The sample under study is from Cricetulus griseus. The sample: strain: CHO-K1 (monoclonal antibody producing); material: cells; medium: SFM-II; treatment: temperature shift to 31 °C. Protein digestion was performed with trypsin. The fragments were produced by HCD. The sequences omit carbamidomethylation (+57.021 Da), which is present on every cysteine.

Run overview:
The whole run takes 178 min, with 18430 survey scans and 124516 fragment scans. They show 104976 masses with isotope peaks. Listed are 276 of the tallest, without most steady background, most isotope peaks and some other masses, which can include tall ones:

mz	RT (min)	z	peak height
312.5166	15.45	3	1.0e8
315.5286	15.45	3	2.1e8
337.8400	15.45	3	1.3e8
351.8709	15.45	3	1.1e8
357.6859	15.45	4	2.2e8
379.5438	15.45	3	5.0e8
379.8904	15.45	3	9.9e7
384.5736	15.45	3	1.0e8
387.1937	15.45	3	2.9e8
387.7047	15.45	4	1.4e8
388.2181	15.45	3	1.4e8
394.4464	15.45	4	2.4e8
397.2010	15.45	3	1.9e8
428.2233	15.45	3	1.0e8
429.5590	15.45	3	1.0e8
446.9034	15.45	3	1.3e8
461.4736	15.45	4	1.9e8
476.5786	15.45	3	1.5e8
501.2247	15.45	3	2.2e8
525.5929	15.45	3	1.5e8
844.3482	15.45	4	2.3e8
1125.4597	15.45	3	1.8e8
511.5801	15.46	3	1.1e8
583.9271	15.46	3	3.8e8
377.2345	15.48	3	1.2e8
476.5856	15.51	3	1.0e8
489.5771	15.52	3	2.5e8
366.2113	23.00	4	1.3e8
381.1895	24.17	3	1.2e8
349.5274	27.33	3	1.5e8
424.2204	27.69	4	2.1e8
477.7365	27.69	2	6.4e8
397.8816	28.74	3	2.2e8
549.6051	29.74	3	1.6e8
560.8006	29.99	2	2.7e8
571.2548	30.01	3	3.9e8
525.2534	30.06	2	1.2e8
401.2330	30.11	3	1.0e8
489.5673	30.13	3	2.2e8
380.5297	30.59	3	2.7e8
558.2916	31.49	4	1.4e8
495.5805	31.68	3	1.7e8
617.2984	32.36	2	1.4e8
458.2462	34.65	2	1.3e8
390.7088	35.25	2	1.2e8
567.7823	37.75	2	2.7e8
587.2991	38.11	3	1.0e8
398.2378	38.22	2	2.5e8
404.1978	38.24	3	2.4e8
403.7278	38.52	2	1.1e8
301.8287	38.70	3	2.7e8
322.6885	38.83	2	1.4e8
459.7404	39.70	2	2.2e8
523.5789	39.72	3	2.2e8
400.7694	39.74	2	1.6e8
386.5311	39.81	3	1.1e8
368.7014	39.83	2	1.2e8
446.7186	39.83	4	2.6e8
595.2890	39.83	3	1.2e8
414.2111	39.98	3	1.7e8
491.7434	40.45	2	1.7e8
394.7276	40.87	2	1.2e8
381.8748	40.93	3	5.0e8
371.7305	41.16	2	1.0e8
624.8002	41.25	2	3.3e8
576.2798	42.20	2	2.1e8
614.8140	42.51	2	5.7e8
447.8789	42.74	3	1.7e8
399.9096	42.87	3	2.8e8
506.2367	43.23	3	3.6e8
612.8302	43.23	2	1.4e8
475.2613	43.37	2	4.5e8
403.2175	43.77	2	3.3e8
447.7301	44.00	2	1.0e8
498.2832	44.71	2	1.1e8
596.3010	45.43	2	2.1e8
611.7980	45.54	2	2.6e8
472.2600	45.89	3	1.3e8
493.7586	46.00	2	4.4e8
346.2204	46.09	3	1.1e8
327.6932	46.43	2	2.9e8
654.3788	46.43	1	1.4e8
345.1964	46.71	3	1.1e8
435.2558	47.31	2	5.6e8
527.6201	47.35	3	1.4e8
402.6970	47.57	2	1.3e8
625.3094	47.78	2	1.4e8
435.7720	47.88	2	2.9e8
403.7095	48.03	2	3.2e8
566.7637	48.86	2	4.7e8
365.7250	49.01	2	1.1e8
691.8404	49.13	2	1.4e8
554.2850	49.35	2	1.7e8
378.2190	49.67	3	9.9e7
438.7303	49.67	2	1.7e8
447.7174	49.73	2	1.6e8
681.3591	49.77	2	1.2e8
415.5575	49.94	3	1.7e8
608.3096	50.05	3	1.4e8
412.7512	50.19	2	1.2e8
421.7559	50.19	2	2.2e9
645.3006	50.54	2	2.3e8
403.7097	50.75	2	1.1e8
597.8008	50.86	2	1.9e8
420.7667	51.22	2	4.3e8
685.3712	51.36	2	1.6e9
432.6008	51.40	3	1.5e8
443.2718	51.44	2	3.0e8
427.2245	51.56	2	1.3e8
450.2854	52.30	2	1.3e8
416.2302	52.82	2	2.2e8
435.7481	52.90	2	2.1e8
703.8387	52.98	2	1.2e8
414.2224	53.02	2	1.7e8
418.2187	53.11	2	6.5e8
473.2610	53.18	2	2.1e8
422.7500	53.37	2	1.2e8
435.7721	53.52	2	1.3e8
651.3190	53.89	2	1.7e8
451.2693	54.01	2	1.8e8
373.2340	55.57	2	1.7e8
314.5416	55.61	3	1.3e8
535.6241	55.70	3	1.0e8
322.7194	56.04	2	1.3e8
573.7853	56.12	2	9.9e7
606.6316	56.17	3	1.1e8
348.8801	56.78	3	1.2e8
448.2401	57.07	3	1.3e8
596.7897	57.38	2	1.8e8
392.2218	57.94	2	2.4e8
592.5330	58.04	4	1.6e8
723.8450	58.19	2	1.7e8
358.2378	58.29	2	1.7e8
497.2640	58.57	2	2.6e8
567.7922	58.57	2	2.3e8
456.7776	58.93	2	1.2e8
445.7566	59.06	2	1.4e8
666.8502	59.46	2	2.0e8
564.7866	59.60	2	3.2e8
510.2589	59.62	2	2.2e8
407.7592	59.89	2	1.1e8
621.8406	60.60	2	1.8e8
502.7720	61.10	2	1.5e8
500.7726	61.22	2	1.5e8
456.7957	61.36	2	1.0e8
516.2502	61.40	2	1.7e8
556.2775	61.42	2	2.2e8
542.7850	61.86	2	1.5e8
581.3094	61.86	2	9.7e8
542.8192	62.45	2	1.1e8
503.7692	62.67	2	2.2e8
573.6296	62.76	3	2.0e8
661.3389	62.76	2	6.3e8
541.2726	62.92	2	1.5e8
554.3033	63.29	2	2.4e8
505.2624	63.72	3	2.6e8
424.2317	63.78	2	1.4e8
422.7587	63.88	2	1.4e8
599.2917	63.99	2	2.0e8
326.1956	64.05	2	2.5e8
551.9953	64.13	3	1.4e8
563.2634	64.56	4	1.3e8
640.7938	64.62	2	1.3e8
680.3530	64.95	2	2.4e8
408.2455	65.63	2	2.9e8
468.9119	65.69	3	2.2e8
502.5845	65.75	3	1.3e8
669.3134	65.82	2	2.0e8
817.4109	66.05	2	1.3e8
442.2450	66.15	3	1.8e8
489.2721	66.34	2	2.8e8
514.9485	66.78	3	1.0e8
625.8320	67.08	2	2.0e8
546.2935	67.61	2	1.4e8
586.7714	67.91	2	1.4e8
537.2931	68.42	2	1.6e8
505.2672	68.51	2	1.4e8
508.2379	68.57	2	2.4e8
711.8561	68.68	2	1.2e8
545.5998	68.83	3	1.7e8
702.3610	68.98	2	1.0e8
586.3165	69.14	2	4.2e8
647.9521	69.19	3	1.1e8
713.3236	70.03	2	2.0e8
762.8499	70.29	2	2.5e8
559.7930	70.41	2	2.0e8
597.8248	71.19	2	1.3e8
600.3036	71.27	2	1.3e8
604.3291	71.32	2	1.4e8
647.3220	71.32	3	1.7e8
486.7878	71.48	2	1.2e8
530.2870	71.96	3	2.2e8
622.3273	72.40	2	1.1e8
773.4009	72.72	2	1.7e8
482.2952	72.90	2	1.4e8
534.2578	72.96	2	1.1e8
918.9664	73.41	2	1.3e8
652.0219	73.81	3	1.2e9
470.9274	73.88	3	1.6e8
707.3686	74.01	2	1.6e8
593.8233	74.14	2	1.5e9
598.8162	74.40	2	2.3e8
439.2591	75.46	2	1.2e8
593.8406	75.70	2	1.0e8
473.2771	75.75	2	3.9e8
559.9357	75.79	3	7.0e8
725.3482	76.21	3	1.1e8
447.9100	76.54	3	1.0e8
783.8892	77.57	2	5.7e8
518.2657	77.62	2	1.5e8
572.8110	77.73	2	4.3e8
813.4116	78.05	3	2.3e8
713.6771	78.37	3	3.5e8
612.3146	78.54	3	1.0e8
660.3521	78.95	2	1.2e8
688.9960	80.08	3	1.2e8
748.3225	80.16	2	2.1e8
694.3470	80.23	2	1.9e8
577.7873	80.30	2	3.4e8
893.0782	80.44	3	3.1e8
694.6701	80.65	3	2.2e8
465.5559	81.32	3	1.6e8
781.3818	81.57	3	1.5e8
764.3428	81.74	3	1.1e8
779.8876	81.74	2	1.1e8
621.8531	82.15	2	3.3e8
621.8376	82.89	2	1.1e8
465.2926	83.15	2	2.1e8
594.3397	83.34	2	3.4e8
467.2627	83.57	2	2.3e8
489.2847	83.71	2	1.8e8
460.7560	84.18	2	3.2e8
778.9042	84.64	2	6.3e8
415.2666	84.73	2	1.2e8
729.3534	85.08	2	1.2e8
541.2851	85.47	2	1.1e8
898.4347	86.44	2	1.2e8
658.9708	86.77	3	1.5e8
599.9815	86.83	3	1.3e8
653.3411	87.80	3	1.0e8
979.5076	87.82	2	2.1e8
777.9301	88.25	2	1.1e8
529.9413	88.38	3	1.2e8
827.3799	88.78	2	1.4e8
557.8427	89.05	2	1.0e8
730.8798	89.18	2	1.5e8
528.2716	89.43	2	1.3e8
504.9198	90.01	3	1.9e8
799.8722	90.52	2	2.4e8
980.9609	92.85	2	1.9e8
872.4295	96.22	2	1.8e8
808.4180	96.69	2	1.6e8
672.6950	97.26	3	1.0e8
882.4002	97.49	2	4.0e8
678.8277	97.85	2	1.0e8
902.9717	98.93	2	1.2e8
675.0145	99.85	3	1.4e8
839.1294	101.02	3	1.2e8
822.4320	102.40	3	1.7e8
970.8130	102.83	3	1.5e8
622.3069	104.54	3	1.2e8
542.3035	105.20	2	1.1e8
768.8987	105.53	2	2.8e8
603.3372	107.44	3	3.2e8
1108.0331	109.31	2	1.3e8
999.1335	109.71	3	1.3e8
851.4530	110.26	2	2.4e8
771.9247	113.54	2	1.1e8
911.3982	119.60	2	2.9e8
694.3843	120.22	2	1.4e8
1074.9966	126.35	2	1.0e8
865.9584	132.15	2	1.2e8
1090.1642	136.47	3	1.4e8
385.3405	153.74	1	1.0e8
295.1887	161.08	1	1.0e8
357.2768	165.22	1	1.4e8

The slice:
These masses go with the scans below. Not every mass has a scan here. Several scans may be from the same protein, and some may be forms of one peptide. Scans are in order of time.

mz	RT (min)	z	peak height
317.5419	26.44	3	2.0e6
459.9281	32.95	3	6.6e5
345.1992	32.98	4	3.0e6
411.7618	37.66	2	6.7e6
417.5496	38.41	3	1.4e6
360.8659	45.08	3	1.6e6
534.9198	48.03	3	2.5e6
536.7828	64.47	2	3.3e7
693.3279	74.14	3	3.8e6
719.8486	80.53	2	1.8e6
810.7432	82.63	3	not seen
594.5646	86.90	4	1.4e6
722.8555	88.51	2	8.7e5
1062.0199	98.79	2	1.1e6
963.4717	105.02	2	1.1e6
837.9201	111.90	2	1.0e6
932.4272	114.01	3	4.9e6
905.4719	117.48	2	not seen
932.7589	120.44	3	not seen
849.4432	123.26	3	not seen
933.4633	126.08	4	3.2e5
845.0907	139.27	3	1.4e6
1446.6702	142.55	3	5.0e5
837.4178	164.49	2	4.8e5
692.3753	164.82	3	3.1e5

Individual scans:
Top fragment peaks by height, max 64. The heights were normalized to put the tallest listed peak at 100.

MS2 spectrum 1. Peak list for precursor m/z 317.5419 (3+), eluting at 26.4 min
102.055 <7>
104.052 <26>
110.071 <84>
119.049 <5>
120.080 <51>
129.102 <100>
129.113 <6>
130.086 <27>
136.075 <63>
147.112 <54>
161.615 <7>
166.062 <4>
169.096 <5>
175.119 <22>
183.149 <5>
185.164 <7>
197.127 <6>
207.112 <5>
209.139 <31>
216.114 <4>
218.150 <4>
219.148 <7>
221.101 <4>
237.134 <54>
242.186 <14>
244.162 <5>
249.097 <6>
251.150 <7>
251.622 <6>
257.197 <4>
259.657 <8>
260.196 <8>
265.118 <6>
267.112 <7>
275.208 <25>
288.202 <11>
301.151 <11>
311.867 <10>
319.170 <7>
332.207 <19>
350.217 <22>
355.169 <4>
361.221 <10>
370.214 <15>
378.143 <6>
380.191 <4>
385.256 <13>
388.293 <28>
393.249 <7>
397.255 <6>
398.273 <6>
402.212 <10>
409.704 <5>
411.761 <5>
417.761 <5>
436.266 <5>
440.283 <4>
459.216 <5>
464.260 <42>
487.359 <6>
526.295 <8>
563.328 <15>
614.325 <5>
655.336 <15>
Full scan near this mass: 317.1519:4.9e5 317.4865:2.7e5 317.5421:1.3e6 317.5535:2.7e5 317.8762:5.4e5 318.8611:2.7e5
Leading candidate: HVLNVLKK
Confidence in the match: 0.99
Source protein: Glutathione synthetase (Gss, G3HAP7)
Ion assignments: 110.071 Imm-H; 129.102 y1-H2O; 130.086 y1-NH3; 147.112 y1; 209.139 a2; 237.134 b2; 242.186 internal LK; 257.197 y2-H2O; 275.208 y2; 311.867 prec-NH3 3+; 332.207 b3-H2O; 350.217 b3; 388.293 y3; 436.266 a4; 440.283 internal LNVL; 464.260 b4; 487.359 y4; 563.328 b5

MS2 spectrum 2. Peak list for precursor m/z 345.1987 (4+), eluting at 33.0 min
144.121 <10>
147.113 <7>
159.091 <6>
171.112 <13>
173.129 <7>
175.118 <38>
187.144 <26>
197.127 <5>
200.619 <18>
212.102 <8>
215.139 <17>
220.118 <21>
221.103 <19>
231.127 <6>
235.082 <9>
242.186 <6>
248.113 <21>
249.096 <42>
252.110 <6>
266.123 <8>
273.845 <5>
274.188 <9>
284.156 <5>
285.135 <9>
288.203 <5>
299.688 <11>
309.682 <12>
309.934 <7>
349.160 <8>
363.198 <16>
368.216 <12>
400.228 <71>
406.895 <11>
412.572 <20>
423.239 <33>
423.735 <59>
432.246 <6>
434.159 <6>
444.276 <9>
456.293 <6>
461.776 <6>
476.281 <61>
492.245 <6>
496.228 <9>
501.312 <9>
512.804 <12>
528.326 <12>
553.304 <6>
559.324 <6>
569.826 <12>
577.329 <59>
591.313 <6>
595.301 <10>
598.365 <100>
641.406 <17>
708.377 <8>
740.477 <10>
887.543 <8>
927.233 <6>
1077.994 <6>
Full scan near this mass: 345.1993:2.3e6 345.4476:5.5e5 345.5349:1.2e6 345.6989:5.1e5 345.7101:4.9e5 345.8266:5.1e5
Leading candidate: AAPNHFVLKPQR
Confidence in the match: 0.99
Source protein: Glutathione synthetase (Gss, G3HAP7)
Ion assignments: 175.118 y1; 200.619 y3 2+; 309.682 y10 4+; 309.934 y10 4+ iso1; 349.160 internal PNH; 400.228 y3; 412.572 y10 3+; 444.276 y7 2+; 496.228 internal PNHF; 512.804 y8 2+; 528.326 y4; 569.826 y9 2+; 595.301 internal PNHFV; 641.406 y5; 708.377 internal PNHFVL; 740.477 y6; 887.543 y7

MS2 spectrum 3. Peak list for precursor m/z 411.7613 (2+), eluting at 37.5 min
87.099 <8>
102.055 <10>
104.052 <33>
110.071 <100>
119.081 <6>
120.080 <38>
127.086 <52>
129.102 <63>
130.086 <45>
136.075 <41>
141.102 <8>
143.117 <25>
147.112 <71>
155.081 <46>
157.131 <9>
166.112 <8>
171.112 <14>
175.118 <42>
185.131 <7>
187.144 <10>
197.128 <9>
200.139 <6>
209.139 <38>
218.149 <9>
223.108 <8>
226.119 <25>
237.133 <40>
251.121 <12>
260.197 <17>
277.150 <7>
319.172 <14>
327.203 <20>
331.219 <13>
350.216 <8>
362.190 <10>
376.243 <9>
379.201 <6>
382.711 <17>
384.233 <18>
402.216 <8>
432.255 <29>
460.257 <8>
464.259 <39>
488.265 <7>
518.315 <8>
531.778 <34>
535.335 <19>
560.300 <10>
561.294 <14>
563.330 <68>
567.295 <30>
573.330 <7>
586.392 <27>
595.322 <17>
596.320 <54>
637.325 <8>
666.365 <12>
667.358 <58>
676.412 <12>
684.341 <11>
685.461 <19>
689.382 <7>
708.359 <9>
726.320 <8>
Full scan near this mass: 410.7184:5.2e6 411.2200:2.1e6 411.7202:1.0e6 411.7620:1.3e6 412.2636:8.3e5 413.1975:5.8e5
Against scan 1, this peptide measures about 128.10 Da lighter. Shared peaks include that scan's b2, b3, b4, b5 and y1. Moved by the same mass: that scan's y3 to 260.197 (y2 here).
Leading candidate: HVLNVLK
Confidence in the match: 0.99
Source protein: Glutathione synthetase (Gss, G3HAP7)
Ion assignments: 110.071 Imm-H; 129.102 y1-H2O; 130.086 y1-NH3; 147.112 y1; 209.139 a2; 237.133 b2; 260.197 y2; 327.203 internal VLN; 350.216 b3; 464.259 b4; 535.335 a5; 563.330 b5; 586.392 y5; 676.412 b6; 685.461 y6

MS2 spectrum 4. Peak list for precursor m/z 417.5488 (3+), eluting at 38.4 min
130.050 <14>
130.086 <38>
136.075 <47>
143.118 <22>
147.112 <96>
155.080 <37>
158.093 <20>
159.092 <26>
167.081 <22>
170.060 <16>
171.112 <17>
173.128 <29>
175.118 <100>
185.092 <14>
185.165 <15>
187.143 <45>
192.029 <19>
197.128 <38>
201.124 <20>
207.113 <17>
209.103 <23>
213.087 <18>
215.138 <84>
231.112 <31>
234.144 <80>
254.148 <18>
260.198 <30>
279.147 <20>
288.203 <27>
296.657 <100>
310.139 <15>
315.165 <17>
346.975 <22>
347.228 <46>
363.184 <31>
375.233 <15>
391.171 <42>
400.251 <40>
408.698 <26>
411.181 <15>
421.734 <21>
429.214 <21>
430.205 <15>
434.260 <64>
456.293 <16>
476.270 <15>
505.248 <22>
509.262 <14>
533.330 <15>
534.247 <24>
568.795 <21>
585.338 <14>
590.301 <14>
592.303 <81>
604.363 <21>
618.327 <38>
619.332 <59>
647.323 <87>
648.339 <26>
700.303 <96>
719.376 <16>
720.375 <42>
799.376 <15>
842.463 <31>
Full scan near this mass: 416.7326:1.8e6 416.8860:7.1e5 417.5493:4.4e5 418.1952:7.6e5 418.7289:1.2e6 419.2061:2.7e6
Leading candidate: EAAHPPDVSISK
Confidence in the match: 0.99
Source protein: Transforming acidic coiled-coil-containing protein 2 isoform X3 (LOC100754572, A0A9J7K4Q4)
Ion assignments: 130.086 y1-NH3; 147.112 y1; 234.144 y2; 310.139 internal PPD; 347.228 y3; 391.171 b4-H2O; 421.734 y8 2+; 434.260 y4; 533.330 y5; 700.303 b7-H2O; 799.376 b8-H2O; 842.463 y8

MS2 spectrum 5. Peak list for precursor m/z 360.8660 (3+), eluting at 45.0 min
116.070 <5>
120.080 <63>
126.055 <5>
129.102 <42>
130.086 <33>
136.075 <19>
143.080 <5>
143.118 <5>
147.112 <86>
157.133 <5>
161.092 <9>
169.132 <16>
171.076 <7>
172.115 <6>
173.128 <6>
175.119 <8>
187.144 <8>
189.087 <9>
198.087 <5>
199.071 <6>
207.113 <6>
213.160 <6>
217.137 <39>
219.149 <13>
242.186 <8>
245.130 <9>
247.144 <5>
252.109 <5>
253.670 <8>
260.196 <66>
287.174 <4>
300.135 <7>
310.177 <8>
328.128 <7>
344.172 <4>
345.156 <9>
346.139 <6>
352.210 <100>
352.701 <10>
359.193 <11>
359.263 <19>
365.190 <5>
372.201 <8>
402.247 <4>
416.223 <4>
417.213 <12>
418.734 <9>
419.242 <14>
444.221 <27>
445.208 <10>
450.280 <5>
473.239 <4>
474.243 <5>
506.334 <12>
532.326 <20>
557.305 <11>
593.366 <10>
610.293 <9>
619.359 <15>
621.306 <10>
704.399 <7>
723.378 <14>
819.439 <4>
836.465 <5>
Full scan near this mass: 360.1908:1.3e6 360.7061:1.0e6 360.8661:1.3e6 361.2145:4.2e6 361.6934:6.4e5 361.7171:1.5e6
Leading candidate: IMLLNHPDK
Confidence in the match: 0.95
Source protein: Mitochondrial import inner membrane translocase subunit TIM14 (Dnajc19, A0A8C2QBT9)
Ion assignments: 129.102 y1-H2O; 130.086 y1-NH3; 147.112 y1; 217.137 a2; 245.130 b2; 352.701 b6-H2O 2+; 359.193 y3; 365.190 internal LNH; 418.734 y7 2+; 610.293 y5; 704.399 b6-H2O; 723.378 y6; 819.439 b7; 836.465 y7

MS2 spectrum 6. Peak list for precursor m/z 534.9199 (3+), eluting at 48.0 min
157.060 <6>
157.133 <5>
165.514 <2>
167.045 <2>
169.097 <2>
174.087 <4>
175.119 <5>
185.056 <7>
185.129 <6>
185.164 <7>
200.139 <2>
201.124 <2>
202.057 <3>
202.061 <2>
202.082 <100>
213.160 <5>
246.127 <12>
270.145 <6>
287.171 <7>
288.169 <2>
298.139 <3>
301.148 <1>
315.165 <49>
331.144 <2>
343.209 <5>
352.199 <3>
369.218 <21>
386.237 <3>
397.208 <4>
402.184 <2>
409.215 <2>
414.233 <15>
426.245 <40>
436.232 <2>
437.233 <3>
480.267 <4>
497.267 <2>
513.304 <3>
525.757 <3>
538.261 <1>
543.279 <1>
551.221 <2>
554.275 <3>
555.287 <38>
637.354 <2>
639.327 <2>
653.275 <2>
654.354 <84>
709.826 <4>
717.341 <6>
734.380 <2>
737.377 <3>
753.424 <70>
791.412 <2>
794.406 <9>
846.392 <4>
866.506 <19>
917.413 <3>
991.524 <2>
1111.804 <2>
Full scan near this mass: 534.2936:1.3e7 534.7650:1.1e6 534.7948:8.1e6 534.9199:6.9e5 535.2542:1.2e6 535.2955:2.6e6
Leading candidate: IALDSDAAEYGGHQR
Confidence in the match: 0.90
Source protein: 1,4-alpha-glucan-branching enzyme (Gbe1, A0A8C2N4G8)
Ion assignments: 157.133 a2; 175.119 y1; 185.129 b2; 497.267 y4; 554.275 y5; 653.275 y12 2+; 709.826 y13 2+; 717.341 y6; 846.392 y7; 917.413 y8

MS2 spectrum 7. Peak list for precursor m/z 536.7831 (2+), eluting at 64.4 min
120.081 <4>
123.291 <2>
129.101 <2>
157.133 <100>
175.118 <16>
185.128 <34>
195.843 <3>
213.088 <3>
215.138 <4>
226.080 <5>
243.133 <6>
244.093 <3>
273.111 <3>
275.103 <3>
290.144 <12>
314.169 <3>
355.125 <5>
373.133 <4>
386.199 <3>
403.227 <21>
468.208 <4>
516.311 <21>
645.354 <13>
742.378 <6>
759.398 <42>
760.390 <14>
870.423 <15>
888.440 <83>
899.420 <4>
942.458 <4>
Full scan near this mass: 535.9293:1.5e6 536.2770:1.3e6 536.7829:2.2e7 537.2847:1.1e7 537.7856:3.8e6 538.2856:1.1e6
Leading candidate: AIENELLDR
Confidence in the match: 0.99
Source protein: Glutathione synthetase (Gss, G3HAP7)
Ion assignments: 157.133 a2; 175.118 y1; 185.128 b2; 215.138 internal IE-CO; 226.080 internal EN-H2O; 243.133 internal IE; 244.093 internal EN; 290.144 y2; 314.169 b3; 355.125 internal ENE-H2O; 373.133 internal ENE; 386.199 y3-NH3; 403.227 y3; 516.311 y4; 645.354 y5; 759.398 y6; 870.423 y7-H2O; 888.440 y7

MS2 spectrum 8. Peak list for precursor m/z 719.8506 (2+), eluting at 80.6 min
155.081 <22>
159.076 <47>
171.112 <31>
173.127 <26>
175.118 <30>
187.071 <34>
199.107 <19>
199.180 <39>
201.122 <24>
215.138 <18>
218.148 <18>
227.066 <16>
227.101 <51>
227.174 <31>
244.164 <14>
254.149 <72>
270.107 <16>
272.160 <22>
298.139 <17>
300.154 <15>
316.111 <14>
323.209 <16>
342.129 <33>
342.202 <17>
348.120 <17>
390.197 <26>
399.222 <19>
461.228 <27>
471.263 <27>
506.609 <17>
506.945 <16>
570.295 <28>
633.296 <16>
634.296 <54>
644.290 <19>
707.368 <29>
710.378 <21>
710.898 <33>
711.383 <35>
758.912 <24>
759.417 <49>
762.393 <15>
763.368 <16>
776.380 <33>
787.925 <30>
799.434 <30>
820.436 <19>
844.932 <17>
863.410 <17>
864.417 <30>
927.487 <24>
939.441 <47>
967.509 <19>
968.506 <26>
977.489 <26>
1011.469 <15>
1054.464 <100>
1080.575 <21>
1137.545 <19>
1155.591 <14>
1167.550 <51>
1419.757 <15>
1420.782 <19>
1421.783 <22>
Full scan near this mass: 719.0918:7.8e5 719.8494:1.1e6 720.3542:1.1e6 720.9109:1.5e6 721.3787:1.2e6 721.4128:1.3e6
Leading candidate: ASLLDYDTVAGADK
Confidence in the match: 0.99
Source protein: Splicing factor 3B subunit 3 (Sf3b3, G3HAF4)
Ion assignments: 159.076 b2; 244.164 a3; 254.149 b3-H2O; 272.160 b3; 342.202 internal LLD; 390.197 y4; 461.228 y5; 776.380 y8; 939.441 y9; 1054.464 y10; 1167.550 y11

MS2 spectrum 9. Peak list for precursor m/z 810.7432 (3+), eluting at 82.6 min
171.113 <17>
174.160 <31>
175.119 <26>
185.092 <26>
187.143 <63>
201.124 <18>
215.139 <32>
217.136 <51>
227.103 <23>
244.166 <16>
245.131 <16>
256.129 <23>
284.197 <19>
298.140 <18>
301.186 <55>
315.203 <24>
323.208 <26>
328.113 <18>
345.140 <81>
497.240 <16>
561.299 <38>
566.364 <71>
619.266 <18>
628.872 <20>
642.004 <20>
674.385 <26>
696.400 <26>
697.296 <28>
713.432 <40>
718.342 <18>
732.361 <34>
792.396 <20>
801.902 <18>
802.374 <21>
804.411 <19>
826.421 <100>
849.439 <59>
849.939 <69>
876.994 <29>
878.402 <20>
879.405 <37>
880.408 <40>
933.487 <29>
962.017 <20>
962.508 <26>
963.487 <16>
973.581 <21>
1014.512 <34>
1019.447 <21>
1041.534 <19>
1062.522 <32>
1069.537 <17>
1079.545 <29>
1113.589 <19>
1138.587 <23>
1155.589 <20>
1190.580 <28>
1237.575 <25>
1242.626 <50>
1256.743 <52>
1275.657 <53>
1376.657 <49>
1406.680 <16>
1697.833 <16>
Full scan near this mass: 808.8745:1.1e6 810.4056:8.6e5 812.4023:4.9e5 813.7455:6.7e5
Leading candidate: SPASFEIPASTVEVDGDGLNKPAK isolated at M+1
Confidence in the match: 0.90
Source protein: Transforming acidic coiled-coil-containing protein 2 isoform X3 (LOC100754572, A0A9J7K4Q4)
Ion assignments: 185.092 b2; 201.124 y2-NH3; 256.129 b3; 315.203 y3; 619.266 b6; 732.361 b7; 792.396 y16-NH3 2+; 804.411 prec-H2O 3+; 849.439 y17 2+; 849.939 y17 2+ iso1; 1014.512 y10; 1113.589 y11; 1242.626 y12

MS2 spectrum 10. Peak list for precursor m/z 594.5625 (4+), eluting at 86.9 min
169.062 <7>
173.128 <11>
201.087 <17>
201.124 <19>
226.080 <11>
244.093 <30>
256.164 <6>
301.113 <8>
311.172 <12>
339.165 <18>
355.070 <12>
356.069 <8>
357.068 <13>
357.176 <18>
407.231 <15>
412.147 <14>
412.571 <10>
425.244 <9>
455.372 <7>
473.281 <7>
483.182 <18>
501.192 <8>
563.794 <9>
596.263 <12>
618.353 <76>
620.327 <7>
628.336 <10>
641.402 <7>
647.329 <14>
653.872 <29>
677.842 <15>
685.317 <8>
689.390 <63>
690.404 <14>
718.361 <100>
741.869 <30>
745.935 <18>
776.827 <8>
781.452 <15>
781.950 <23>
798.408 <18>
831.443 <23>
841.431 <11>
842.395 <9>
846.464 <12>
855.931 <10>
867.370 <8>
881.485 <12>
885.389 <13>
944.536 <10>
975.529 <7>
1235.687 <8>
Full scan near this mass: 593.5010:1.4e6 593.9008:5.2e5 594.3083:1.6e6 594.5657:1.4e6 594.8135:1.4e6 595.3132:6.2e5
Leading candidate: EGDQAIAEALAAPNHFVLKPQR
Confidence in the match: 0.90
Source protein: Glutathione synthetase (Gss, G3HAP7)
Ion assignments: 169.062 b2-H2O; 256.164 internal AIA; 301.113 internal GDQ; 412.147 b4-H2O; 412.571 y10 3+; 483.182 b5-H2O; 501.192 b5; 596.263 b6-H2O; 618.353 y10 2+; 641.402 y5; 653.872 y11 2+; 685.317 b7; 689.390 y12 2+; 745.935 y13 2+; 781.452 y14 2+; 781.950 y14 2+ iso1; 867.370 b9-H2O; 881.485 y16 2+; 885.389 b9; 1235.687 y10

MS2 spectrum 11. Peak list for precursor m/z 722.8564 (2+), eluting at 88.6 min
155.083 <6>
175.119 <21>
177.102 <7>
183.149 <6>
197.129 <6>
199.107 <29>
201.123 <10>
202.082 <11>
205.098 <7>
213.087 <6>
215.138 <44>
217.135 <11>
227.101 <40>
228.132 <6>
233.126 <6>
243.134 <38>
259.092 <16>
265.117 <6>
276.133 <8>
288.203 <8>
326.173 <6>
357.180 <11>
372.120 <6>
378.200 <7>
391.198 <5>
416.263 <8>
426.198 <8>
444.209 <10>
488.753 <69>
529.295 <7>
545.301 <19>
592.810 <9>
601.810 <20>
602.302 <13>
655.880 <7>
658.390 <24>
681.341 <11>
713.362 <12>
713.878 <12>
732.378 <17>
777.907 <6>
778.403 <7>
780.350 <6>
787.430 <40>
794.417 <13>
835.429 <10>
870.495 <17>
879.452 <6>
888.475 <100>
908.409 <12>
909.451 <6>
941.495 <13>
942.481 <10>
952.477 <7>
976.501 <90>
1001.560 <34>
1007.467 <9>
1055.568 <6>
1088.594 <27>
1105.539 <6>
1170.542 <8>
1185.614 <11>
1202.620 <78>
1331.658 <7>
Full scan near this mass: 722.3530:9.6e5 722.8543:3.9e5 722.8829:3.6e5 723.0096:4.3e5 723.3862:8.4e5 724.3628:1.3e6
Leading candidate: IEPEPFGNCLLR
Confidence in the match: 0.90
Source protein: Glutathione synthetase (Gss, G3HAP7)
Ion assignments: 175.119 y1; 215.138 a2; 243.134 b2; 288.203 y2; 488.753 y8 2+; 601.810 y10 2+; 713.362 b6; 732.378 y6; 879.452 y7; 976.501 y8; 1105.539 y9; 1202.620 y10; 1331.658 y11

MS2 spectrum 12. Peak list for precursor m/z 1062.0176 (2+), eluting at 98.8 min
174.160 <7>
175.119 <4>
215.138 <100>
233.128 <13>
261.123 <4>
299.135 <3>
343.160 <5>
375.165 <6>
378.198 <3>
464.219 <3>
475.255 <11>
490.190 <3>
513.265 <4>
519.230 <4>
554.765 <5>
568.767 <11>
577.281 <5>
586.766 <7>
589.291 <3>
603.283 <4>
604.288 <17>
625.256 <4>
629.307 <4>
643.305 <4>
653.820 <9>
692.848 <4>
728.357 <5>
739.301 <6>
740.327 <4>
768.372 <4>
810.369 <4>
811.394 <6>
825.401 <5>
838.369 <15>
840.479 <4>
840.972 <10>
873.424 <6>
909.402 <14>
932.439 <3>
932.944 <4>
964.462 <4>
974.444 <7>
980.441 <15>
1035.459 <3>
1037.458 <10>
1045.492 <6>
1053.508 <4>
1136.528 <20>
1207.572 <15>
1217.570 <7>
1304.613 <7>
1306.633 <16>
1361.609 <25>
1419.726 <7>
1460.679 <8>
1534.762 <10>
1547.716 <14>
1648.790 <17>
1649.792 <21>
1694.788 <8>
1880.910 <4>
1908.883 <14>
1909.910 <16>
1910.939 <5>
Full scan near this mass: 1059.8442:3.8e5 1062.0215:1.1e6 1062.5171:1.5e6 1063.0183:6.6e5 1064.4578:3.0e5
Leading candidate: ATEHADGGVAAGVAVLDNPYPV
Confidence in the match: 0.99
Source protein: Glutathione synthetase (Gss, G3HAP7)
Ion assignments: 215.138 y2; 233.128 internal PY-CO; 261.123 internal PY; 343.160 internal LDN; 375.165 internal NPY; 378.198 y3; 475.255 y4; 490.190 internal DNPY; 519.230 b12 2+; 568.767 b13 2+; 589.291 y5; 604.288 b14 2+; 625.256 b6; 653.820 b15 2+; 739.301 b8; 810.369 a9; 838.369 b9; 873.424 b19 2+; 909.402 b10; 980.441 b11; 1037.458 b12; 1053.508 prec-NH3 2+; 1136.528 b13; 1207.572 b14; 1306.633 b15; 1419.726 b16; 1534.762 b17; 1648.790 b18; 1649.792 b18 iso1; 1880.910 a20; 1908.883 b20

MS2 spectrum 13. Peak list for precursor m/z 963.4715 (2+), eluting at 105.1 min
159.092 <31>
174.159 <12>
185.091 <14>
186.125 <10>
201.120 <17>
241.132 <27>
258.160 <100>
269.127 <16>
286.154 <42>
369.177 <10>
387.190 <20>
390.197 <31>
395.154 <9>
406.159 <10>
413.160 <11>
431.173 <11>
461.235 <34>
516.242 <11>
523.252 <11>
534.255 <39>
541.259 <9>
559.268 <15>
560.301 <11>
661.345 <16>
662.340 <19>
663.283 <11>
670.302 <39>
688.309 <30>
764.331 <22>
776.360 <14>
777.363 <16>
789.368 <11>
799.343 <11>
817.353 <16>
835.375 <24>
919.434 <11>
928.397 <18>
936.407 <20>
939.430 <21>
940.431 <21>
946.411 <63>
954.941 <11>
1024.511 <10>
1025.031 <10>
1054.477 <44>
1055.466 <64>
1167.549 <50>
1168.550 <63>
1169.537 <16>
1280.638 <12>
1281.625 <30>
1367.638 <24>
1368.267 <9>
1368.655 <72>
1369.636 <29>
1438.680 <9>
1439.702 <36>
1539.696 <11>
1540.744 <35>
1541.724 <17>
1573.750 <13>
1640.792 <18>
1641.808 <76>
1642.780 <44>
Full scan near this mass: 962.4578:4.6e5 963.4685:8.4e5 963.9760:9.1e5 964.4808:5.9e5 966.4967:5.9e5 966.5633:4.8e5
Compared with scan 8, the neutral mass is about 487.24 Da heavier. Shared peaks include scan 8's y4, y5, y9, y10 and y11.
Leading candidate: WVTTASLLDYDTVAGADK
Confidence in the match: 0.99
Source protein: Splicing factor 3B subunit 3 (Sf3b3, G3HAF4)
Ion assignments: 159.092 Imm-W; 258.160 a2; 286.154 b2; 390.197 y4; 461.235 y5; 560.301 y6; 661.345 y7; 939.430 y9; 940.431 y9 iso1; 1054.477 y10; 1167.549 y11; 1168.550 y11 iso1; 1280.638 y12; 1438.680 y14; 1640.792 y16

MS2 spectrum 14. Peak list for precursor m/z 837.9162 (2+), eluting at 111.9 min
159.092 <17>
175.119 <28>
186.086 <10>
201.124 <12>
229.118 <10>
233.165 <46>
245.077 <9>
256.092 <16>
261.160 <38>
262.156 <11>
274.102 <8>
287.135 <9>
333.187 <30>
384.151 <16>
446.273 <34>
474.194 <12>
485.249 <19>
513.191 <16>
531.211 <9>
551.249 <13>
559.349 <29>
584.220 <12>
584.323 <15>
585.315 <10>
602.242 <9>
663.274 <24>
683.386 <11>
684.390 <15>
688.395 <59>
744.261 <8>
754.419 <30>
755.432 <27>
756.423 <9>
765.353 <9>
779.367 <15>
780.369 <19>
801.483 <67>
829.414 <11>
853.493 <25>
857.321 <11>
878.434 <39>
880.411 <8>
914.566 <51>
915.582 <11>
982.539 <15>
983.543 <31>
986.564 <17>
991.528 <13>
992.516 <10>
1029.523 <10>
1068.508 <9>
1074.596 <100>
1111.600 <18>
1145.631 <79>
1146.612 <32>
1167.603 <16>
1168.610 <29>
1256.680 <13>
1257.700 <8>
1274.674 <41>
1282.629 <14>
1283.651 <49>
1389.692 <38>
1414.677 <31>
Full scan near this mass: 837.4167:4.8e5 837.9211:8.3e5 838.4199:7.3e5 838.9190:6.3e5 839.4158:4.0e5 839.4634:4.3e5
Leading candidate: LFMDGQ[Deamidated]EVAVVYFR
Confidence in the match: 0.45
Lower-ranked matches: LFMDGQEVAVVYFR isolated at M+1 0.40
Deamidation and a 13C precursor both add about 1 Da.
Source protein: Glutathione synthetase (Gss, G3HAP7)
Ion assignments, taking the likeliest candidate: 175.119 y1; 233.165 a2; 261.160 b2; 485.249 y3; 584.323 y4; 683.386 y5; 754.419 y6; 829.414 prec-NH3 2+; 853.493 y7; 982.539 y8; 1111.600 y9; 1168.610 y10; 1283.651 y11; 1414.677 y12

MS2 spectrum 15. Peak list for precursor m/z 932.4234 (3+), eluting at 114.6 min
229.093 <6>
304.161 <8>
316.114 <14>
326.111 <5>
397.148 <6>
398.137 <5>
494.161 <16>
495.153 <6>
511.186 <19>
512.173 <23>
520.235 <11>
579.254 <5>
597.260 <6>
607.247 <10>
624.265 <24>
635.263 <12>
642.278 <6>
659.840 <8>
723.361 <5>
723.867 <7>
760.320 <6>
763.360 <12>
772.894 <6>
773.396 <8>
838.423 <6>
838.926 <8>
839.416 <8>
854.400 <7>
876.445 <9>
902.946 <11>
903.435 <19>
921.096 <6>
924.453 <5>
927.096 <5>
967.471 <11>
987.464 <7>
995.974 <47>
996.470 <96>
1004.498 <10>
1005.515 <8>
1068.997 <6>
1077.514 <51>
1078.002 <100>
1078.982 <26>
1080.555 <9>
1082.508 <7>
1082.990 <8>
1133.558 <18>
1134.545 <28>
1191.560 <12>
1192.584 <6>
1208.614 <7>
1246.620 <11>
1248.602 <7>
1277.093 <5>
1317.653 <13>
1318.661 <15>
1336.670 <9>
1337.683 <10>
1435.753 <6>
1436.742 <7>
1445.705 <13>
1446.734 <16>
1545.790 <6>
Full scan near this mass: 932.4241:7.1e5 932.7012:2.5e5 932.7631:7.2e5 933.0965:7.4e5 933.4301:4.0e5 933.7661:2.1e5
Leading candidate: EGGGNNLYGEEMVQALEQLKDSEER
Confidence in the match: 0.99
Source protein: Glutathione synthetase (Gss, G3HAP7)
Ion assignments: 229.093 internal GGN; 304.161 y2; 316.114 internal GEE; 397.148 b5-H2O; 398.137 b5-NH3; 511.186 b6-H2O; 512.173 b6-NH3; 520.235 y4; 624.265 b7-H2O; 635.263 y5; 642.278 b7; 723.361 y12 2+; 723.867 y12 2+ iso1; 763.360 y6; 772.894 y13 2+; 773.396 y13 2+ iso1; 838.423 y14 2+; 838.926 y14 2+ iso1; 876.445 y7; 902.946 y15 2+; 967.471 y16 2+; 987.464 y8-NH3; 995.974 y17 2+; 996.470 y17 2+ iso1; 1004.498 y8; 1068.997 y18-NH3 2+; 1077.514 y18 2+; 1133.558 y9; 1246.620 y10; 1317.653 y11; 1318.661 y11 iso1; 1445.705 y12

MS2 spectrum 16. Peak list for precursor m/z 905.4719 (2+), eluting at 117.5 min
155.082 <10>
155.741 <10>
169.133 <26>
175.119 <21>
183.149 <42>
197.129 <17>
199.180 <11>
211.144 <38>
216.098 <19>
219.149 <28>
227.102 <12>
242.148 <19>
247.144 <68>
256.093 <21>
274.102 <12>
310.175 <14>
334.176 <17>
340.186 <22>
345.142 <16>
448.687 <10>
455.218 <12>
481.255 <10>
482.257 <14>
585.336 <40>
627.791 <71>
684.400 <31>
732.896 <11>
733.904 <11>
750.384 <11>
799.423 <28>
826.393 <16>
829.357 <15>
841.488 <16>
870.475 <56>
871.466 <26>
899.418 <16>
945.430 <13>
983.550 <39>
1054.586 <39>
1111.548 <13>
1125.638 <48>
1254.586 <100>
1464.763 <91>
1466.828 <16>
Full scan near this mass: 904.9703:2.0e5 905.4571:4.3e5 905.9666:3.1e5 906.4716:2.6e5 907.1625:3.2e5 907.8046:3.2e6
Leading candidate: GSEAPLEAALADVPELAR isolated at M+1
Confidence in the match: 0.99
Source protein: 1,4-alpha-glucan-branching enzyme (Gbe1, A0A8C2N4G8)
Ion assignments: 175.119 y1; 256.093 b3-H2O; 274.102 b3; 340.186 internal PLE; 345.142 b4; 482.257 internal PLEAA; 585.336 y5; 684.400 y6; 732.896 y14 2+; 799.423 y7; 826.393 b9; 870.475 y8; 983.550 y9; 1054.586 y10; 1125.638 y11

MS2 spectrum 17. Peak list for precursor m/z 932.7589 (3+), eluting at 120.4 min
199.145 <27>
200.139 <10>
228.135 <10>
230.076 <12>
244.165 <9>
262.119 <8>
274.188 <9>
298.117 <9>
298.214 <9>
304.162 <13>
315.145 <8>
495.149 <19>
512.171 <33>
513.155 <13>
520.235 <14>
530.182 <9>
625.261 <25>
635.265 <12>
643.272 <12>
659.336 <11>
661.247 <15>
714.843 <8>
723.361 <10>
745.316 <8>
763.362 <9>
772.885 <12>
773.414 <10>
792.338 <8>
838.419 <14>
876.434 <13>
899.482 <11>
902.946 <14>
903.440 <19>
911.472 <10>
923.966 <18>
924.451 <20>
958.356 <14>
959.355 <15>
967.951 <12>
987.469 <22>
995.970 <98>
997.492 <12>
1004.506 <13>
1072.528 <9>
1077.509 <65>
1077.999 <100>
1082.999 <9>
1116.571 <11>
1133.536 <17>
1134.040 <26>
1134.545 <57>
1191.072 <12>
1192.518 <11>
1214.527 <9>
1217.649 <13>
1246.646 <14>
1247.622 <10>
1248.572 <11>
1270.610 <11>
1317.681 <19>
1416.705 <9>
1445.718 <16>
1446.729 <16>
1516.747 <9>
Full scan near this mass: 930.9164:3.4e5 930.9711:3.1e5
Compared with scan 15, the neutral mass is about 1.01 Da heavier. The peaks in common include that scan's y11, y12, y12 2+, y13 2+, y14 2+, y15 2+, y17 2+ and y18 2+. Moved by the same mass: scan 15's b7 to 643.272.
Leading candidate: EGGGN[Deamidated]NLYGEEMVQALEQLKDSEER
Confidence in the match: 0.80
Lower-ranked matches: EGGGNN[Deamidated]LYGEEMVQALEQLKDSEER 0.15
The site of the modification is ambiguous.
Source protein: Glutathione synthetase (Gss, G3HAP7)
Ion assignments, taking the likeliest candidate: 200.139 internal NL-CO; 228.135 internal NL; 230.076 internal N[Deamidated]N; 304.162 y2; 512.171 b6-H2O; 513.155 b6-NH3; 520.235 y4; 530.182 b6; 625.261 b7-H2O; 635.265 y5; 643.272 b7; 659.336 y11 2+; 714.843 y12-NH3 2+; 723.361 y12 2+; 763.362 y6; 772.885 y13 2+; 838.419 y14 2+; 876.434 y7; 902.946 y15 2+; 903.440 y15 2+ iso1; 987.469 y8-NH3; 995.970 y17 2+; 1004.506 y8; 1077.509 y18 2+; 1133.536 y9; 1134.040 y19 2+; 1134.545 y19 2+ iso1; 1191.072 y20 2+; 1246.646 y10; 1248.572 y21 2+; 1317.681 y11; 1445.718 y12; 1446.729 y12 iso1

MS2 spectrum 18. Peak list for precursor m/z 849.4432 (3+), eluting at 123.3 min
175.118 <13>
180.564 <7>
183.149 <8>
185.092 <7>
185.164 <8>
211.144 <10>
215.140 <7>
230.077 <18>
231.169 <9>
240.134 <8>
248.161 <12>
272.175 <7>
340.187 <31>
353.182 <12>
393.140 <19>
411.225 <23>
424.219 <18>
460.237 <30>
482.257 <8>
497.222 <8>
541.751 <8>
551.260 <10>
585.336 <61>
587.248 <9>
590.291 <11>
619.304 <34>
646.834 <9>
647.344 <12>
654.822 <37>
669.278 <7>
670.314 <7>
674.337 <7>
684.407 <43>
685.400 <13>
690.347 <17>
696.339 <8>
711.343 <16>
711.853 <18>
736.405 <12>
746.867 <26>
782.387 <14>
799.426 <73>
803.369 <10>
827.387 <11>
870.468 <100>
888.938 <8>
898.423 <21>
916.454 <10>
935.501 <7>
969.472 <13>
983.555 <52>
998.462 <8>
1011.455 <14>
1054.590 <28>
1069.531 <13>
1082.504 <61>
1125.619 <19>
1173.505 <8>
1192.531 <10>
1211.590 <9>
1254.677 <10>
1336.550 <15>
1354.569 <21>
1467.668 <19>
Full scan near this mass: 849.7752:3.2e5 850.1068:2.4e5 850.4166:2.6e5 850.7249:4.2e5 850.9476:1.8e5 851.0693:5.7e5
Leading candidate: [Acetyl]-AAPAAADKGSEAPLEAALADVPELAR
Confidence in the match: 0.90
Source protein: 1,4-alpha-glucan-branching enzyme (Gbe1, A0A8C2N4G8)
Ion assignments: 175.118 y1; 183.149 internal PL-CO; 185.092 b2; 211.144 internal PL; 240.134 internal APA; 340.187 internal PLE; 353.182 b4; 411.225 internal EAPL; 424.219 b5; 541.751 b12 2+; 585.336 y5; 590.291 b13 2+; 646.834 b14 2+; 684.407 y6; 711.343 b15 2+; 746.867 b16 2+; 782.387 b17 2+; 799.426 y7; 870.468 y8; 983.555 y9; 1011.455 b11; 1054.590 y10; 1082.504 b12; 1125.619 y11; 1254.677 y12

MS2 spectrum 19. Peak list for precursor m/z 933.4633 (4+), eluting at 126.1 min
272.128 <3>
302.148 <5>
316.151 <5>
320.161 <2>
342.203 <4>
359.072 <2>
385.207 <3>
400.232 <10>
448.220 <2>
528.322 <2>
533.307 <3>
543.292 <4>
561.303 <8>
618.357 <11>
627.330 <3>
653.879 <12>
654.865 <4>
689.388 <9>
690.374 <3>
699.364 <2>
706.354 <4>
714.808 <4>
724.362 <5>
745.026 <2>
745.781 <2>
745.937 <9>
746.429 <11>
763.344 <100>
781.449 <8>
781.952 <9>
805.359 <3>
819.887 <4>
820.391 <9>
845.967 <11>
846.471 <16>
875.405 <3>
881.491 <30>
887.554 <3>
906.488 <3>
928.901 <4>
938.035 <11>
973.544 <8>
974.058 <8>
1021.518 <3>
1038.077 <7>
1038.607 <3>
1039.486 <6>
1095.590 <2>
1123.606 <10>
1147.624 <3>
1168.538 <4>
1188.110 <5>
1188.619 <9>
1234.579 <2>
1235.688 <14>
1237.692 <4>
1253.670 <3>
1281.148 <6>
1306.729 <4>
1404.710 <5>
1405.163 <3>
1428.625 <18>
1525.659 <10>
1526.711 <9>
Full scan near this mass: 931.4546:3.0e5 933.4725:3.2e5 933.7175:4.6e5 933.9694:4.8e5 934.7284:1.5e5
Compared with scan 10, the neutral mass is about 1355.60 Da heavier. Recurring here: scan 10's y10, y10 2+, y11 2+, y12 2+, y13 2+, y14 2+ and y16 2+.
Leading candidate: ATFAGLYSLDMGEEGDQAIAEALAAPNHFVLKPQR
Confidence in the match: 0.99
Source protein: Glutathione synthetase (Gss, G3HAP7)
Ion assignments: 302.148 b3-H2O; 316.151 internal SLD; 320.161 b3; 342.203 y8 3+; 385.207 internal AIAE; 400.232 y3; 448.220 b5; 528.322 y4; 533.307 a6; 543.292 b6-H2O; 561.303 b6; 618.357 y10 2+; 653.879 y11 2+; 689.388 y12 2+; 706.354 b7-H2O; 724.362 b7; 745.937 y13 2+; 781.449 y14 2+; 781.952 y14 2+ iso1; 845.967 y15 2+; 846.471 y15 2+ iso1; 881.491 y16 2+; 887.554 y7; 906.488 b9-H2O; 938.035 y17 2+; 973.544 y18 2+; 1021.518 b10-H2O; 1123.606 y21 2+; 1188.110 y22 2+; 1188.619 y22 2+ iso1; 1235.688 y10; 1281.148 y24 2+; 1306.729 y11

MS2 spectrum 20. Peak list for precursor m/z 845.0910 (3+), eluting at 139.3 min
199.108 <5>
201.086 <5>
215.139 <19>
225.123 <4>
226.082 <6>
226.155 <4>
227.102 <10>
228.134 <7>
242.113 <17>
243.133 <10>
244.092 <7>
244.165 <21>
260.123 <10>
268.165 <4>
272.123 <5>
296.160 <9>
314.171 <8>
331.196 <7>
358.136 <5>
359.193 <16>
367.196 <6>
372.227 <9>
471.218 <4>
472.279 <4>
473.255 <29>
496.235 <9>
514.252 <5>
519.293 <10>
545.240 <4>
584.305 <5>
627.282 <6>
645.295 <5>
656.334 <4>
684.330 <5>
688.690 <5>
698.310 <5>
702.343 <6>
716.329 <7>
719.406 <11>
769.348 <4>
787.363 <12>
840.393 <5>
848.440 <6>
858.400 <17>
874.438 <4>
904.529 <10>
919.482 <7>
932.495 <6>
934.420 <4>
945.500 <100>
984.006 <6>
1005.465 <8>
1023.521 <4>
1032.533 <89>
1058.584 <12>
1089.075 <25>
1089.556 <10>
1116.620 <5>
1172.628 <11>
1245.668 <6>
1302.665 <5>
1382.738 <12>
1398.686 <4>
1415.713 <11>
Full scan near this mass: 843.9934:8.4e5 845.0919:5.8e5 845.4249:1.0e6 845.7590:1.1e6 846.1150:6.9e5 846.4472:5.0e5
Leading candidate: ELAAEMAAAFLNENLPESIFGAPK
Confidence in the match: 0.99
Source protein: Splicing factor 3B subunit 3 (Sf3b3, G3HAF4)
Ion assignments: 199.108 internal PE-CO; 201.086 internal AE; 215.139 a2; 225.123 b2-H2O; 226.082 internal NE-H2O; 226.155 y2-H2O; 227.102 internal PE; 228.134 internal LN; 243.133 b2; 244.092 internal NE; 244.165 y2; 272.123 internal AAE; 296.160 b3-H2O; 314.171 b3; 358.136 internal NEN; 367.196 b4-H2O; 372.227 y4; 471.218 internal LNEN; 473.255 y9 2+; 496.235 b5-H2O; 514.252 b5; 519.293 y5; 627.282 b6-H2O; 645.295 b6; 698.310 b7-H2O; 716.329 b7; 719.406 y7; 769.348 b8-H2O; 787.363 b8; 840.393 b9-H2O; 848.440 y8; 858.400 b9; 945.500 y9; 1005.465 b10; 1058.584 y10; 1172.628 y11; 1398.686 y13-NH3; 1415.713 y13
Apparently also in the isolation window: STAVLPEGIDAVHEALESLESVLR [z=3] - 260.123 b3; 359.193 b4; 472.279 b5; 1116.620 y10; 1245.668 y11

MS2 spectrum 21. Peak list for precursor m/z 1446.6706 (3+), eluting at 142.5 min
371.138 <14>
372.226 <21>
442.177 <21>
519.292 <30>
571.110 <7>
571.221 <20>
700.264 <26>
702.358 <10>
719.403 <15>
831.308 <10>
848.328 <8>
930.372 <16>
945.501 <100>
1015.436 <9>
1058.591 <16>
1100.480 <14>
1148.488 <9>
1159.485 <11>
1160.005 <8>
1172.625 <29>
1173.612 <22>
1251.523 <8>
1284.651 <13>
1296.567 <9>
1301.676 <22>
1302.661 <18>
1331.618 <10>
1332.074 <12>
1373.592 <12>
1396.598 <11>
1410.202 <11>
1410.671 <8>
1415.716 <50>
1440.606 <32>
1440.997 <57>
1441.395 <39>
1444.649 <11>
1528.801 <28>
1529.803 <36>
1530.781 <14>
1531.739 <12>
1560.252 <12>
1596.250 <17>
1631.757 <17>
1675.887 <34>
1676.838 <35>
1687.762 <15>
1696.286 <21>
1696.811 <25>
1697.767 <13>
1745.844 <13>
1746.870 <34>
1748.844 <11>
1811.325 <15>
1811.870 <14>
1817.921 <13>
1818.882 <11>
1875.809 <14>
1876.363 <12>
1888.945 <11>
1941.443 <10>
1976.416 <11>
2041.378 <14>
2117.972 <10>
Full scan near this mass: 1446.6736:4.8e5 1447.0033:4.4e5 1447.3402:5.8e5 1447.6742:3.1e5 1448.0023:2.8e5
Leading candidate: none found

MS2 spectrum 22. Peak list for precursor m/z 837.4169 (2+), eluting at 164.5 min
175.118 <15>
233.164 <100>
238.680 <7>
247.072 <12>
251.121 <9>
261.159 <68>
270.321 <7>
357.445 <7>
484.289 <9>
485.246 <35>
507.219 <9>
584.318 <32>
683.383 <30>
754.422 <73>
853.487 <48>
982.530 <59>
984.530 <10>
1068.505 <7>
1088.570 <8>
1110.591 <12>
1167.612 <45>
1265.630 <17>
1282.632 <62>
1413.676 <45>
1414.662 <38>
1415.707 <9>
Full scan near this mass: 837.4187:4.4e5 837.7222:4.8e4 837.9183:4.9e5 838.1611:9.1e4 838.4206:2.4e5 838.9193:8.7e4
Leading candidate: LFMDGQEVAVVYFR
Confidence in the match: 0.99
Source protein: Glutathione synthetase (Gss, G3HAP7)
Ion assignments: 175.118 y1; 233.164 a2; 247.072 internal MD; 261.159 b2; 485.246 y3; 507.219 b4; 584.318 y4; 683.383 y5; 754.422 y6; 853.487 y7; 982.530 y8; 1110.591 y9; 1167.612 y10; 1282.632 y11; 1413.676 y12

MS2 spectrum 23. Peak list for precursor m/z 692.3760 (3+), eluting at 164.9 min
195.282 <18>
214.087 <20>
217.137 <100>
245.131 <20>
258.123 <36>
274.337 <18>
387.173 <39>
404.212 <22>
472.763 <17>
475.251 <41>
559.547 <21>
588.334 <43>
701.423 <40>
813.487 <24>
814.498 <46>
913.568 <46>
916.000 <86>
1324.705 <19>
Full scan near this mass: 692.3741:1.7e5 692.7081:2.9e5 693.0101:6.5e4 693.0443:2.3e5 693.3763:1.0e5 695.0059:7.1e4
Leading candidate: AWELYGSANAVVLLIAQEK
Confidence in the match: 0.90
Source protein: Glutathione synthetase (Gss, G3HAP7)
Ion assignments: 258.123 b2; 404.212 y3; 475.251 y4; 588.334 y5; 701.423 y6; 814.498 y7; 913.568 y8

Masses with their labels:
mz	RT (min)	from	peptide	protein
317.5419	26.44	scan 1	HVLNVLKK	Gss
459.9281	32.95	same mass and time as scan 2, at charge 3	AAPNHFVLKPQR	Gss
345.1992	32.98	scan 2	AAPNHFVLKPQR	Gss
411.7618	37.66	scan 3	HVLNVLK	Gss
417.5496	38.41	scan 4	EAAHPPDVSISK	Transforming acidic coiled-coil-containing protein 2 isoform X3 (A0A9J7K4Q4)
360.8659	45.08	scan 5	IMLLNHPDK	Dnajc19
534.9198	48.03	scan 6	IALDSDAAEYGGHQR	Gbe1
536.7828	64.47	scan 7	AIENELLDR	Gss
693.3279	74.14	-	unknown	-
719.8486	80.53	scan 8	ASLLDYDTVAGADK	Sf3b3
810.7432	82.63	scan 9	SPASFEIPASTVEVDGDGLNKPAK isolated at M+1	Transforming acidic coiled-coil-containing protein 2 isoform X3 (A0A9J7K4Q4)
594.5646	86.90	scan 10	EGDQAIAEALAAPNHFVLKPQR	Gss
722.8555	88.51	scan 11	IEPEPFGNCLLR	Gss
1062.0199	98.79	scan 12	ATEHADGGVAAGVAVLDNPYPV	Gss
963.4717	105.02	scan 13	WVTTASLLDYDTVAGADK	Sf3b3
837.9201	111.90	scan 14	LFMDGQ[Deamidated]EVAVVYFR (uncertain)	Gss
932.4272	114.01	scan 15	EGGGNNLYGEEMVQALEQLKDSEER	Gss
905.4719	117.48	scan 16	GSEAPLEAALADVPELAR isolated at M+1	Gbe1
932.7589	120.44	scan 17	EGGGN[Deamidated]NLYGEEMVQALEQLKDSEER (site uncertain)	Gss
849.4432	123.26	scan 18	[Acetyl]-AAPAAADKGSEAPLEAALADVPELAR	Gbe1
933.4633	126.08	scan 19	ATFAGLYSLDMGEEGDQAIAEALAAPNHFVLKPQR	Gss
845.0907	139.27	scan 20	ELAAEMAAAFLNENLPESIFGAPK	Sf3b3
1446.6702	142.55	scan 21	unknown	-
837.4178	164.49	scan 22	LFMDGQEVAVVYFR	Gss
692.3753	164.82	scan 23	AWELYGSANAVVLLIAQEK	Gss

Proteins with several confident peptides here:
- Scans 1, 2, 3, 7, 10, 11, 12, 14, 15, 17, 19, 22 and 23: 11 peptides of Glutathione synthetase (Gss, G3HAP7). These scans cover residues 165-172, 195-213, 222-230, 254-267, 333-392, 401-412 and 453-474 of its 474 residues.
- Scans 4 and 9: 2 peptides of Transforming acidic coiled-coil-containing protein 2 isoform X3 (LOC100754572, A0A9J7K4Q4). These scans cover residues 2145-2168 and 2382-2393 of its 2619 residues.
- Scans 6, 16 and 18: 3 peptides of 1,4-alpha-glucan-branching enzyme (Gbe1, A0A8C2N4G8). These scans cover residues 2-27 and 644-658 of its 698 residues.
- Scans 8, 13 and 20: 3 peptides of Splicing factor 3B subunit 3 (Sf3b3, G3HAF4). These scans cover residues 833-856 and 1032-1049 of its 1217 residues.